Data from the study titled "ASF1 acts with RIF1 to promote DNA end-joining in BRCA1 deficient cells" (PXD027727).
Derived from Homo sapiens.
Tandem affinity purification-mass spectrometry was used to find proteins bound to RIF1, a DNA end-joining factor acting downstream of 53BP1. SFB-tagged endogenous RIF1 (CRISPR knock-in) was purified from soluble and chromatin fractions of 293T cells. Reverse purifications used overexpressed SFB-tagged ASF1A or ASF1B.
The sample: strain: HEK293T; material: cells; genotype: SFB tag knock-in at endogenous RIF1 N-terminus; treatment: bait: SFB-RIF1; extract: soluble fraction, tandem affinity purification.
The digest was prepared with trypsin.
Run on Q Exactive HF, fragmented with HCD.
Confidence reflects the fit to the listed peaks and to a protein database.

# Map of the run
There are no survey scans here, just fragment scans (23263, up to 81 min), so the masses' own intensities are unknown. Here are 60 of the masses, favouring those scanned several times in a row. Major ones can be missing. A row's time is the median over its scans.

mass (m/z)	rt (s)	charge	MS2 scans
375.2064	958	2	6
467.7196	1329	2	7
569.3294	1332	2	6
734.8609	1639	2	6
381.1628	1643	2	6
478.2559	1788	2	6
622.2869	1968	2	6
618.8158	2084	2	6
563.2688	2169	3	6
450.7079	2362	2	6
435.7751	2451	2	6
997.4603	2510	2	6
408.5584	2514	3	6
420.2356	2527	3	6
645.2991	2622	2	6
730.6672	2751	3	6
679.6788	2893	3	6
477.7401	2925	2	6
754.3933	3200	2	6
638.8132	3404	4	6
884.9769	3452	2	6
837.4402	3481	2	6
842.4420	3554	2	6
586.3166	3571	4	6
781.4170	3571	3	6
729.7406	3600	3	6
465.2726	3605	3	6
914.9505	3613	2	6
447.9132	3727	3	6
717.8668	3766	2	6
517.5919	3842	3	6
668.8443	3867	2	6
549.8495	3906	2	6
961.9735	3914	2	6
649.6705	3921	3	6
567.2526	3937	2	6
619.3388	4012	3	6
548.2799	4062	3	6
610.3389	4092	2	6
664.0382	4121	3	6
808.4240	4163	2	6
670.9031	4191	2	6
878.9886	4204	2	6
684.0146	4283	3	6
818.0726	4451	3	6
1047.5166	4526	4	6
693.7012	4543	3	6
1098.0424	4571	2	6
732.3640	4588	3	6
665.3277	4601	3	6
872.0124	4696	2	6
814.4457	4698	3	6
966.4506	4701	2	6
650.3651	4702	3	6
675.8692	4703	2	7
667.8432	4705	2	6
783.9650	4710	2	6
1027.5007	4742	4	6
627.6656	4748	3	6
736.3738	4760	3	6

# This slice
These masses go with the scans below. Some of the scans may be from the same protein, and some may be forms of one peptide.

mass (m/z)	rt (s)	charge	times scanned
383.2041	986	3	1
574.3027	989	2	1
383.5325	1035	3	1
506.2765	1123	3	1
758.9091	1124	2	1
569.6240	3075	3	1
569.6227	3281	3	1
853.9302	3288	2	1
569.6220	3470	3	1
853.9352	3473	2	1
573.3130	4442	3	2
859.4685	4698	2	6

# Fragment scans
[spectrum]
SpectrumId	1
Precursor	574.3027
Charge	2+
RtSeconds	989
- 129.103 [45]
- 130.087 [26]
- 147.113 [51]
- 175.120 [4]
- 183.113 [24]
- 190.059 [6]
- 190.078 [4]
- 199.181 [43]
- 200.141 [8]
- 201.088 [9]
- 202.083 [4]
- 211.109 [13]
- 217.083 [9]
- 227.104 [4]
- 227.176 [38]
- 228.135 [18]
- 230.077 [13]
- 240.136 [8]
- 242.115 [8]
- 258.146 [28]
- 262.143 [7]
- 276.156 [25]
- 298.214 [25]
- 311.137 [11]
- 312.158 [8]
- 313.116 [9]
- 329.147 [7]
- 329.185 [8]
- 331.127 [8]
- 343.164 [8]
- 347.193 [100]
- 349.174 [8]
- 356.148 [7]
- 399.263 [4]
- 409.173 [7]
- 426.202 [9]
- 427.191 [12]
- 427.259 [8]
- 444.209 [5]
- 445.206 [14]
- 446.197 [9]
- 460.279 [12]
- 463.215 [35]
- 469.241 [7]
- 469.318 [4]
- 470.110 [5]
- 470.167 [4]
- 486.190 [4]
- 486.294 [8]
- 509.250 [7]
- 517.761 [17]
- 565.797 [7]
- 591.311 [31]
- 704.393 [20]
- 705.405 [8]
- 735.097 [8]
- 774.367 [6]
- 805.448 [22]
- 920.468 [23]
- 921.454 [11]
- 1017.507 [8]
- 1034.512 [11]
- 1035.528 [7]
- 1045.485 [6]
Putative peptide: LNDTIKNSDK, near certain, 99%
From: Telomere-associated protein RIF1 (RIF1, Q5UIP0)
Annotation:
147.113 y1
262.143 y2
349.174 y3
463.215 y4
591.311 y5
704.393 y6
805.448 y7
920.468 y8
1034.512 y9
517.761 y9^2
228.135 b2
343.164 b3
444.209 b4
129.103 y1-H2O
130.087 y1-NH3
445.206 y4-H2O
509.250 y9-NH3^2
211.109 b2-NH3
426.202 b4-H2O
200.141 a2
565.797 prec-NH3^2
313.116 int. NDT-H2O
331.127 int. NDT

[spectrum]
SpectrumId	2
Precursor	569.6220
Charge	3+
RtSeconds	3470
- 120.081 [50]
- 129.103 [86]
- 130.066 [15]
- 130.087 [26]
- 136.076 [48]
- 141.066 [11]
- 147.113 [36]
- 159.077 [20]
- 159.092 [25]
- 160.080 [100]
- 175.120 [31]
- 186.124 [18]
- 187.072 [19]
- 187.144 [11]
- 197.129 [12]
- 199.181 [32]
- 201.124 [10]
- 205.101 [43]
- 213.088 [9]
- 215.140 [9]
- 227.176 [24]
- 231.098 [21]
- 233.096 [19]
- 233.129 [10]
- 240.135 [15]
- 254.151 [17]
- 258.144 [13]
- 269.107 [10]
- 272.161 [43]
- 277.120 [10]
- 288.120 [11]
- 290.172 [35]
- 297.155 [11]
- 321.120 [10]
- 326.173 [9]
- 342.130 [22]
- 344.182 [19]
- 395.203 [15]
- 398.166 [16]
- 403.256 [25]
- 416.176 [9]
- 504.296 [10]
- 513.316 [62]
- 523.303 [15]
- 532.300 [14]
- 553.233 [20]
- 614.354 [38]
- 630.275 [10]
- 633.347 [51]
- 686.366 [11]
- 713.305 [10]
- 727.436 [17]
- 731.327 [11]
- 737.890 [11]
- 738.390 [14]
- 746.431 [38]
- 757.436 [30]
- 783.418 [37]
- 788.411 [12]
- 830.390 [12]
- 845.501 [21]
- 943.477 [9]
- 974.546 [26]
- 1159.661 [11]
Putative peptide: MTGEEGKEVITEIE(+14.02)K, very likely, 90%
From: Telomere-associated protein RIF1 (RIF1, Q5UIP0)
Annotation:
147.113 y1
290.172 y2
403.256 y3
532.300 y4
633.347 y5
746.431 y6
845.501 y7
974.546 y8
1159.661 y10
737.890 y13^2
788.411 y14^2
233.096 b2
129.103 y1-H2O
130.087 y1-NH3
272.161 y2-H2O
205.101 a2
288.120 int. TGE
326.173 int. ITE-H2O
344.182 int. ITE
738.390 y13^2 isotope

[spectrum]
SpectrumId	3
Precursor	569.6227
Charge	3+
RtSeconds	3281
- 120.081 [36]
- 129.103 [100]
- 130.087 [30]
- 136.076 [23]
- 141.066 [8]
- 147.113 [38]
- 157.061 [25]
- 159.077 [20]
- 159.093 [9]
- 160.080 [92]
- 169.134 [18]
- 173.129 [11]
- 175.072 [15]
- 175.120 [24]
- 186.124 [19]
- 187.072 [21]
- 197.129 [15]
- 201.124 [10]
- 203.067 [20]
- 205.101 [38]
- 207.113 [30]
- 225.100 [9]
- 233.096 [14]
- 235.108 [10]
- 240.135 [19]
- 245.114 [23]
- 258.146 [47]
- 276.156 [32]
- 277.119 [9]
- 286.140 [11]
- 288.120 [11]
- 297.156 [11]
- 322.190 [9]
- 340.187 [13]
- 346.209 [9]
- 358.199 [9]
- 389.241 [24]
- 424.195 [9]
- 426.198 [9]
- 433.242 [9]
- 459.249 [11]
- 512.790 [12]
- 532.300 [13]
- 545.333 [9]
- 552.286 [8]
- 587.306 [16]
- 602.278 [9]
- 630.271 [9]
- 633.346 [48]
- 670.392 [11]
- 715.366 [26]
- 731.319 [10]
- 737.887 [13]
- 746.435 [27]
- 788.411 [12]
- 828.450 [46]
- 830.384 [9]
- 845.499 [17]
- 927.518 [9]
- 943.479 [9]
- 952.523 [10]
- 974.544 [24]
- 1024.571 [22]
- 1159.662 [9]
The same precursor as scan 2, but 3 min earlier. A modification may sit on another residue here, which would move the fragments between the two sites. Shared peaks include that scan's y4, y5, y6, y7, y8, y10, y13^2 and y14^2.
Putative peptide: MTGEEGKEVITE(+14.02)IEK, very likely, 90%
From: Telomere-associated protein RIF1 (RIF1, Q5UIP0)
Annotation:
147.113 y1
276.156 y2
389.241 y3
532.300 y4
633.346 y5
746.435 y6
845.499 y7
974.544 y8
1159.662 y10
737.887 y13^2
788.411 y14^2
233.096 b2
129.103 y1-H2O
130.087 y1-NH3
258.146 y2-H2O
205.101 a2
288.120 int. TGE
340.187 int. ITE(+14.02)-H2O
358.199 int. ITE(+14.02)

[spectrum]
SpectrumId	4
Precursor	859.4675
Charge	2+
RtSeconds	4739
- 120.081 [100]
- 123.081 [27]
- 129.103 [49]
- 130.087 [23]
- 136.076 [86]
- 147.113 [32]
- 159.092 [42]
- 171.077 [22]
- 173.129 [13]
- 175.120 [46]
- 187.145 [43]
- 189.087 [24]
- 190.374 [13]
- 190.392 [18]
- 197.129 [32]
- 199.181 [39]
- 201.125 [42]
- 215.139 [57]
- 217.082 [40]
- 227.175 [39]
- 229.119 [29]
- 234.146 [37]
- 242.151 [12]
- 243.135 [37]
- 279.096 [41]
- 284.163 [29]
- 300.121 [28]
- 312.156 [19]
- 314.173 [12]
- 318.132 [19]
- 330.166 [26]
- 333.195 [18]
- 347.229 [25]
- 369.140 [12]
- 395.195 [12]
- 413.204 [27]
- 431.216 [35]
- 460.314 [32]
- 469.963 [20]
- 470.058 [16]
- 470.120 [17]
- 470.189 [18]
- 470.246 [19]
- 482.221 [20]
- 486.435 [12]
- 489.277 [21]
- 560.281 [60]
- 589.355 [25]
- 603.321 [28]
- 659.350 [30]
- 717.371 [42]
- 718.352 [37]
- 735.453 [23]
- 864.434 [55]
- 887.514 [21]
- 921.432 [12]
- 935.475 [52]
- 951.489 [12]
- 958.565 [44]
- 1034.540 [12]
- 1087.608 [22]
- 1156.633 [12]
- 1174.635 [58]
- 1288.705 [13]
Putative peptide: ITSELSEANALELLSK, near certain, 99%
From: Telomere-associated protein RIF1 (RIF1, Q5UIP0)
Annotation:
147.113 y1
234.146 y2
347.229 y3
460.314 y4
589.355 y5
887.514 y8
958.565 y9
1087.608 y10
1174.635 y11
215.139 b2
431.216 b4
129.103 y1-H2O
130.087 y1-NH3
1156.633 y11-H2O
197.129 b2-H2O
284.163 b3-H2O
413.204 b4-H2O
187.145 a2
300.121 int. TSE-H2O
312.156 int. SEL-H2O
314.173 int. ALE
318.132 int. TSE
330.166 int. SEL

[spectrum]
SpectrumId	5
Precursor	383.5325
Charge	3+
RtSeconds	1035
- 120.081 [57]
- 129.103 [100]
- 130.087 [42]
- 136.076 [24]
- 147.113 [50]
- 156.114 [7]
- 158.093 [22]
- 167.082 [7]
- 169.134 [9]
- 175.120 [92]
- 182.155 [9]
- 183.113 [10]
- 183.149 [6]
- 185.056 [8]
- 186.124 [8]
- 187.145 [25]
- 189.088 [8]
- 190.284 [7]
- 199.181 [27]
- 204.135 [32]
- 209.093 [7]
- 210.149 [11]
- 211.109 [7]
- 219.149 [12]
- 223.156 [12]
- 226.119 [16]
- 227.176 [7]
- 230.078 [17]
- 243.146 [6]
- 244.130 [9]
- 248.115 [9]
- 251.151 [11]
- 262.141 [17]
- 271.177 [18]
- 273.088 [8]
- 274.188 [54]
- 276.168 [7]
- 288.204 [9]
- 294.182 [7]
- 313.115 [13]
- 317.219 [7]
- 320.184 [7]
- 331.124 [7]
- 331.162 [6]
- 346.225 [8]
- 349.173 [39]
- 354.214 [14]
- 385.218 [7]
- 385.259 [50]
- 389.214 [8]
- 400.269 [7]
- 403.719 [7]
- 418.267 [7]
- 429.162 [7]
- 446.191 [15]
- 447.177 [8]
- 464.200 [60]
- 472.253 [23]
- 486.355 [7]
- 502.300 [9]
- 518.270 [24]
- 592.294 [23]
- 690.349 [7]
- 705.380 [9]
Compared with scan 1, the neutral mass is about 0.98 Da heavier. Shared peaks include that scan's y1, y2 and y3. Moved by the same mass: scan 1's y4 to 464.200, y5 to 592.294, y6 to 705.380.
Putative peptide: LNDTIKN(+0.98)SDK, near certain, 99%
From: Telomere-associated protein RIF1 (RIF1, Q5UIP0)
Annotation:
147.113 y1
262.141 y2
349.173 y3
464.200 y4
592.294 y5
705.380 y6
403.719 y7^2
129.103 y1-H2O
130.087 y1-NH3
244.130 y2-H2O
331.162 y3-H2O
446.191 y4-H2O
447.177 y4-NH3
211.109 b2-NH3
313.115 int. NDT-H2O
331.124 int. NDT

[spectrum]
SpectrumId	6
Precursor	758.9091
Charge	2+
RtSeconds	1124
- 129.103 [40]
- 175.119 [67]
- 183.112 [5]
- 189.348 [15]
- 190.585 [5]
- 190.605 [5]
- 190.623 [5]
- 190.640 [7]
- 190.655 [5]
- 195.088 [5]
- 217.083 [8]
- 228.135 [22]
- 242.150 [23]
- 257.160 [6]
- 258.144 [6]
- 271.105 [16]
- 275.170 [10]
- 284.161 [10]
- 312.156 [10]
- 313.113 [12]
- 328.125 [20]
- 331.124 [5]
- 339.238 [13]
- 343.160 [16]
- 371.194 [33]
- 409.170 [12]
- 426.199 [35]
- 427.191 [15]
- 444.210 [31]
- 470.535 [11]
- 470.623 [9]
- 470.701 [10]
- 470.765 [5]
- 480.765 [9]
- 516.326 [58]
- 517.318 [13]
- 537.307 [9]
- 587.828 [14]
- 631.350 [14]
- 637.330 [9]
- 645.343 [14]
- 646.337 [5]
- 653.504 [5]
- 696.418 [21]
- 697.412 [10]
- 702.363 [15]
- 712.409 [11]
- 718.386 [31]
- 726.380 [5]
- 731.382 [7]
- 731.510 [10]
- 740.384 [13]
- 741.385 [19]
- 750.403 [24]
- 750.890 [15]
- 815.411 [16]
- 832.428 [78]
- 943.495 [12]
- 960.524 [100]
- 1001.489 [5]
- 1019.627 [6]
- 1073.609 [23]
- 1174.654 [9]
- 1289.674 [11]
Relative to scan 1, this peptide measures about 369.21 Da heavier. The peaks in common include scan 1's b2, b3 and b4. Shifted by that mass: scan 1's y1 to 516.326 (y4 here), y2 to 631.350 (y5 here), y3 to 718.386 (y6 here), y4 to 832.428 (y7 here), y5 to 960.524 (y8 here).
Putative peptide: LNDTIKNSDKNVR, near certain, 99%
From: Telomere-associated protein RIF1 (RIF1, Q5UIP0)
Annotation:
175.119 y1
516.326 y4
631.350 y5
718.386 y6
832.428 y7
960.524 y8
480.765 y8^2
1073.609 y9
537.307 y9^2
1174.654 y10
587.828 y10^2
1289.674 y11
645.343 y11^2
702.363 y12^2
228.135 b2
343.160 b3
444.210 b4
1001.489 b9
257.160 y2-NH3
943.495 y8-NH3
426.199 b4-H2O
217.083 int. DT
313.113 int. NDT-H2O
331.124 int. NDT

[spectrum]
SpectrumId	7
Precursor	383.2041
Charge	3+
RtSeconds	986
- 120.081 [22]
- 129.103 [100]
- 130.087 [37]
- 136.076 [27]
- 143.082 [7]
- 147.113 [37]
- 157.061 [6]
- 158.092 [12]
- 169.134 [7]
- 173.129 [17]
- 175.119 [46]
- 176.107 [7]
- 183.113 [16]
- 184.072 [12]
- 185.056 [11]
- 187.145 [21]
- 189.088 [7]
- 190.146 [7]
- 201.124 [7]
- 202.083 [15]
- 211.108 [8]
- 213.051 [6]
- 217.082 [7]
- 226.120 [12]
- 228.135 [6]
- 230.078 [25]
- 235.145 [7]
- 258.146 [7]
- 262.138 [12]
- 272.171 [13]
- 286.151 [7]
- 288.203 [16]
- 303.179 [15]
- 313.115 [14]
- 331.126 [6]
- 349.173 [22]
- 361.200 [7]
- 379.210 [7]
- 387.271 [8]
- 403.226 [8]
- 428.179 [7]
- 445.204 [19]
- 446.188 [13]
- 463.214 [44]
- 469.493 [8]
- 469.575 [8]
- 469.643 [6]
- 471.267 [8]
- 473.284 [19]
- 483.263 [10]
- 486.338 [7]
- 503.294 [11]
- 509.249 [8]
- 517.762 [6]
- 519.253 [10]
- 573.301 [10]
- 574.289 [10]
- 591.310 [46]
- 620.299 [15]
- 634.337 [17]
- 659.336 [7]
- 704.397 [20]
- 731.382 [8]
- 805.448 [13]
Same neutral mass as scan 1, at another charge and at about the same time. Shared peaks include scan 1's y1, y2, y3, y4, y5, y6, y7 and y9^2.
Putative peptide: LNDTIKNSDK, near certain, 99%
From: Telomere-associated protein RIF1 (RIF1, Q5UIP0)
Annotation:
147.113 y1
262.138 y2
349.173 y3
463.214 y4
591.310 y5
704.397 y6
805.448 y7
403.226 y7^2
517.762 y9^2
228.135 b2
129.103 y1-H2O
130.087 y1-NH3
445.204 y4-H2O
446.188 y4-NH3
573.301 y5-H2O
574.289 y5-NH3
509.249 y9-NH3^2
211.108 b2-NH3
313.115 int. NDT-H2O
331.126 int. NDT

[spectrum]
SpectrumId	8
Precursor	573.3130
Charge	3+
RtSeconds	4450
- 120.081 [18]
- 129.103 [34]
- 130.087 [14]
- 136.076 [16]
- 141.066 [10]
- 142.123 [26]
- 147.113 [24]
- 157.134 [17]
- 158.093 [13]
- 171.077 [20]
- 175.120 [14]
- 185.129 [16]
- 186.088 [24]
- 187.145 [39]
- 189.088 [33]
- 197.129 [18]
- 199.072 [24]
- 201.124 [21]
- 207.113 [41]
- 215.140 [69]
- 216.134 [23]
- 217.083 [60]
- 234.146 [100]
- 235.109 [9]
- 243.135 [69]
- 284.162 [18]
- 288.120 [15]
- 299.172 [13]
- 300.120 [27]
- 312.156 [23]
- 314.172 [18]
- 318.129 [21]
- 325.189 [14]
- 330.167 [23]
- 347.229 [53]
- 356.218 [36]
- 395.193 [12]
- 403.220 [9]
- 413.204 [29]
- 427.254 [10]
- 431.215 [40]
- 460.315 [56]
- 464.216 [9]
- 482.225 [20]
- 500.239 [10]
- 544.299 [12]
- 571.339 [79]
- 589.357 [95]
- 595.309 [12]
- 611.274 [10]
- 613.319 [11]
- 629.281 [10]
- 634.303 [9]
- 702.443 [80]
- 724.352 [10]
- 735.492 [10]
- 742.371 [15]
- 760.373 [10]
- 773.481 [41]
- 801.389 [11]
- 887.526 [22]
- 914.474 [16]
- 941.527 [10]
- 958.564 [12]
The same neutral mass as scan 4, in a different charge state, but 5 min earlier. Shared peaks include that scan's b4, y1, y2, y3, y4, y5, y8 and y9.
Putative peptide: ITSELSEANALELLSK, near certain, 99%
From: Telomere-associated protein RIF1 (RIF1, Q5UIP0)
Annotation:
147.113 y1
234.146 y2
347.229 y3
460.315 y4
589.357 y5
702.443 y6
773.481 y7
887.526 y8
958.564 y9
215.140 b2
431.215 b4
544.299 b5
760.373 b7
129.103 y1-H2O
130.087 y1-NH3
216.134 y2-H2O
941.527 y9-NH3
197.129 b2-H2O
284.162 b3-H2O
413.204 b4-H2O
613.319 b6-H2O
742.371 b7-H2O
187.145 a2
403.220 a4
157.134 int. AL-CO
158.093 int. AN-CO
171.077 int. TS-H2O
185.129 int. AL
186.088 int. AN
189.088 int. TS
199.072 int. SE-H2O
201.124 int. LS
217.083 int. SE
243.135 int. EL
288.120 int. SEA
299.172 int. NAL
300.120 int. TSE-H2O
312.156 int. SEL-H2O
314.172 int. ALE
318.129 int. TSE
330.167 int. SEL
356.218 int. LEL
427.254 int. ALEL

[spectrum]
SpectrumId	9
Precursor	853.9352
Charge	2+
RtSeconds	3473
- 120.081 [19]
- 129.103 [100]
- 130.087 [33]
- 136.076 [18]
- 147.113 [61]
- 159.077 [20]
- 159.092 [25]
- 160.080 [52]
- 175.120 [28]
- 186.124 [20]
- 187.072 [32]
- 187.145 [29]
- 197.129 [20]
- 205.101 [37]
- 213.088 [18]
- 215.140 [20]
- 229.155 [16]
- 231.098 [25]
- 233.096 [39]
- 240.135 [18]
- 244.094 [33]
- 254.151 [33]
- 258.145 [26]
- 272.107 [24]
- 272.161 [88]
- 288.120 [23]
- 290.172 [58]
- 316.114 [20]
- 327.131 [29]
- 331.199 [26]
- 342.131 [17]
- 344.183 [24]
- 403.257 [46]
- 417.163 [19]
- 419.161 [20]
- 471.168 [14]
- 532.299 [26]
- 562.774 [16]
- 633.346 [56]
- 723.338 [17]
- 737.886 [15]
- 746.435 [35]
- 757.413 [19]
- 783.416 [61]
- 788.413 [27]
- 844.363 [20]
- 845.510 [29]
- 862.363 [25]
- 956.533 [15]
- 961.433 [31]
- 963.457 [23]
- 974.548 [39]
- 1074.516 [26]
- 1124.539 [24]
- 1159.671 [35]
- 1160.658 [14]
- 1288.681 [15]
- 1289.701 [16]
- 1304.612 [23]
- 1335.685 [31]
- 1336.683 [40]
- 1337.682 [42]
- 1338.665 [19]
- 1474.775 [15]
Same neutral mass as scan 3, in a different charge state, but 3 min later. A modification may sit on another residue here, which would move the fragments between the two sites. The peaks in common include scan 3's y4, y5, y6, y7, y8, y10, y13^2 and y14^2.
Putative peptide: MTGEEGKEVITEIE(+14.02)K, very likely, 90%
From: Telomere-associated protein RIF1 (RIF1, Q5UIP0)
Annotation:
147.113 y1
290.172 y2
403.257 y3
532.299 y4
633.346 y5
746.435 y6
845.510 y7
974.548 y8
1159.671 y10
1474.775 y13
737.886 y13^2
788.413 y14^2
233.096 b2
419.161 b4
862.363 b8
961.433 b9
1074.516 b10
1304.612 b12
129.103 y1-H2O
130.087 y1-NH3
272.161 y2-H2O
956.533 y8-H2O
272.107 b3-H2O
844.363 b8-H2O
205.101 a2
159.077 int. TG
186.124 int. GK
187.072 int. GE
187.145 int. IT-CO
197.129 int. IT-H2O
213.088 int. TE-H2O
215.140 int. IT
231.098 int. TE
240.135 int. KE-H2O
258.145 int. KE
288.120 int. TGE
316.114 int. GEE
344.183 int. ITE
417.163 int. TGEE

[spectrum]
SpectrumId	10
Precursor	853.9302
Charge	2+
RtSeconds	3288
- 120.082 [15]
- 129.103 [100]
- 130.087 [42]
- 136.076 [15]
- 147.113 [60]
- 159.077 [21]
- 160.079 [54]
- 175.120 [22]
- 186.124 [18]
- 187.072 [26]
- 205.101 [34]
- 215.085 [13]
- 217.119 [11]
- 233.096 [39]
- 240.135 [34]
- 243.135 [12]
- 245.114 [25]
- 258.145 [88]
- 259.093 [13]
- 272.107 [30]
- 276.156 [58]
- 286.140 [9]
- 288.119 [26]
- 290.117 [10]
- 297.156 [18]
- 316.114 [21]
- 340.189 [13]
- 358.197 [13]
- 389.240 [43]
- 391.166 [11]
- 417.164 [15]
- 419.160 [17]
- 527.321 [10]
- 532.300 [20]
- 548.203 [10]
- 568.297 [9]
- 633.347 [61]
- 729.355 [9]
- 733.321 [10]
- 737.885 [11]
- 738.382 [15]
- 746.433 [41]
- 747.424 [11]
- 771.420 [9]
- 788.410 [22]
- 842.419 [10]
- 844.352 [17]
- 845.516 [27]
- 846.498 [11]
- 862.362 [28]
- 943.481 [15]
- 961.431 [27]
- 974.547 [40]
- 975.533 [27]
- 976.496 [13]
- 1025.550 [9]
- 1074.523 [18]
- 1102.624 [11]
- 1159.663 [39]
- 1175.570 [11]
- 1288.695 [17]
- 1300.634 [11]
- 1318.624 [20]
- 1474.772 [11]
Same neutral mass as scan 3, at another charge and at about the same time. Recurring here: that scan's y3, y4, y5, y6, y8, y10, y13^2 and y14^2.
Putative peptide: MTGEEGKEVITE(+14.02)IEK, very likely, 90%
From: Telomere-associated protein RIF1 (RIF1, Q5UIP0)
Annotation:
147.113 y1
276.156 y2
389.240 y3
532.300 y4
633.347 y5
746.433 y6
974.547 y8
1159.663 y10
1288.695 y11
1474.772 y13
737.885 y13^2
788.410 y14^2
233.096 b2
290.117 b3
419.160 b4
548.203 b5
733.321 b7
862.362 b8
961.431 b9
1074.523 b10
1175.570 b11
1318.624 b12
129.103 y1-H2O
130.087 y1-NH3
258.145 y2-H2O
215.085 b2-H2O
272.107 b3-H2O
844.352 b8-H2O
205.101 a2
391.166 a4
159.077 int. TG
186.124 int. GK
187.072 int. GE
217.119 int. TE(+14.02)-CO
243.135 int. IE
245.114 int. TE(+14.02)
259.093 int. EE
288.119 int. TGE
316.114 int. GEE
340.189 int. ITE(+14.02)-H2O
358.197 int. ITE(+14.02)
417.164 int. TGEE
738.382 y13^2 isotope

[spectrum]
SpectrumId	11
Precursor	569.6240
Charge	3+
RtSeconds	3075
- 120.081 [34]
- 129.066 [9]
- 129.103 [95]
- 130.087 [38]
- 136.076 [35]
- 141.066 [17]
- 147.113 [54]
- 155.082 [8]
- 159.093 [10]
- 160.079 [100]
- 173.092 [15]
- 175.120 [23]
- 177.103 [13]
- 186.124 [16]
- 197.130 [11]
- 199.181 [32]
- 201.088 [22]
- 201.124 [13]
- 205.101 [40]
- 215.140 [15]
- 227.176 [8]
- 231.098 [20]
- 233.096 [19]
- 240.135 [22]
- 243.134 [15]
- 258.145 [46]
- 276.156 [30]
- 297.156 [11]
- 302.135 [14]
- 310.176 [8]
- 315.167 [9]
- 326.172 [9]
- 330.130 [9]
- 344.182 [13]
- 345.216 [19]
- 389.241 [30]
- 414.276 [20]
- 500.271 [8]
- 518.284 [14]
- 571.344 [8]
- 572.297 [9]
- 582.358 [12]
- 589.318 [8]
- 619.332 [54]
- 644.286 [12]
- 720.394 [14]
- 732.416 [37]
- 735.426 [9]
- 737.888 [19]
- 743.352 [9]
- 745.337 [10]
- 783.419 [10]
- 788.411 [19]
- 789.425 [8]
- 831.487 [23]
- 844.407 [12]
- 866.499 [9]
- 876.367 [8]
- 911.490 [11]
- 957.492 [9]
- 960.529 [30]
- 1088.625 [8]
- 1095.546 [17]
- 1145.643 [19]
Putative peptide: MTGE(+14.02)EGKEVITEIEK, toss-up, 45% / MTGEE(+14.02)GKEVITEIEK, toss-up, 45%
These differ only in where the modification sits.
From: Telomere-associated protein RIF1 (RIF1, Q5UIP0)
Annotation (top candidate):
147.113 y1
276.156 y2
389.241 y3
518.284 y4
619.332 y5
732.416 y6
831.487 y7
960.529 y8
1088.625 y9
1145.643 y10
737.888 y13^2
788.411 y14^2
233.096 b2
129.103 y1-H2O
130.087 y1-NH3
258.145 y2-H2O
500.271 y4-H2O
205.101 a2
297.156 int. EGK-H2O
302.135 int. TGE(+14.02)
315.167 int. EGK
326.172 int. ITE-H2O
330.130 int. GE(+14.02)E
344.182 int. ITE

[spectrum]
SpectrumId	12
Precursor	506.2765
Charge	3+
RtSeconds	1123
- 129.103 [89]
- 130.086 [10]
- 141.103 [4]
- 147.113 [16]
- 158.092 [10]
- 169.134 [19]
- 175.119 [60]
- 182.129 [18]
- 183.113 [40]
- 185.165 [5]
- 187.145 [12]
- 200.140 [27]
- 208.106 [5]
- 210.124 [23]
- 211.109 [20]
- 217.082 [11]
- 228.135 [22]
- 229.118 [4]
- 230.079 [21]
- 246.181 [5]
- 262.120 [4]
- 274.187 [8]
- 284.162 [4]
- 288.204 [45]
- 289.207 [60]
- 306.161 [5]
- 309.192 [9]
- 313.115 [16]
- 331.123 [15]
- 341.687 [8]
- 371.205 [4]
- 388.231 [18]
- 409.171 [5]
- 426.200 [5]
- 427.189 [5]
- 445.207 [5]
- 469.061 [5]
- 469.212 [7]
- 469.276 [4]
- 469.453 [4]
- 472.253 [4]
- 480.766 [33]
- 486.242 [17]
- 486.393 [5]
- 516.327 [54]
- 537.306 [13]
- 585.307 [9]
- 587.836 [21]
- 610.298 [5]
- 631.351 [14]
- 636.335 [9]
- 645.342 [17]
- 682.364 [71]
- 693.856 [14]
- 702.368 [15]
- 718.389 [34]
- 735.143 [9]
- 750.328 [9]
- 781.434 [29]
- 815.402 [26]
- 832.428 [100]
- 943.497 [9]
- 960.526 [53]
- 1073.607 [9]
The same neutral mass as scan 6, at another charge and at about the same time. The peaks in common include that scan's y7, y8, y8^2, y9, y9^2, y10^2, y11^2 and y12^2.
Putative peptide: LNDTIKNSDKNVR, near certain, 99%
From: Telomere-associated protein RIF1 (RIF1, Q5UIP0)
Annotation:
175.119 y1
274.187 y2
388.231 y3
516.327 y4
631.351 y5
718.389 y6
832.428 y7
960.526 y8
480.766 y8^2
1073.607 y9
537.306 y9^2
587.836 y10^2
645.342 y11^2
702.368 y12^2
228.135 b2
158.092 y1-NH3
371.205 y3-NH3
815.402 y7-NH3
943.497 y8-NH3
472.253 y8-NH3^2
636.335 y11-H2O^2
693.856 y12-NH3^2
210.124 b2-H2O
211.109 b2-NH3
426.200 b4-H2O
200.140 a2
217.082 int. DT
230.079 int. ND
313.115 int. NDT-H2O
331.123 int. NDT
445.207 int. KNSD

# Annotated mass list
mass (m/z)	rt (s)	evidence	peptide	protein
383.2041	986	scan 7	LNDTIKNSDK	RIF1
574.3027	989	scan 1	LNDTIKNSDK	RIF1
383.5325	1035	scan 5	LNDTIKN(+0.98)SDK	RIF1
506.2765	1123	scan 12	LNDTIKNSDKNVR	RIF1
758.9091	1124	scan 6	LNDTIKNSDKNVR	RIF1
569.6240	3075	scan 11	MTGE(+14.02)EGKEVITEIEK (site uncertain)	RIF1
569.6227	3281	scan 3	MTGEEGKEVITE(+14.02)IEK	RIF1
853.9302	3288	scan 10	MTGEEGKEVITE(+14.02)IEK	RIF1
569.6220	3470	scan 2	MTGEEGKEVITEIE(+14.02)K	RIF1
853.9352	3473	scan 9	MTGEEGKEVITEIE(+14.02)K	RIF1
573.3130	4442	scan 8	ITSELSEANALELLSK	RIF1
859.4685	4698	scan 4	ITSELSEANALELLSK	RIF1

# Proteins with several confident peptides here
- Scans 1, 2, 3, 4, 5, 6, 7, 8, 9, 10, 11 and 12: 4 peptides of Telomere-associated protein RIF1 (RIF1, Q5UIP0). These scans cover residues 37-51 and 88-116 of its 2472 residues.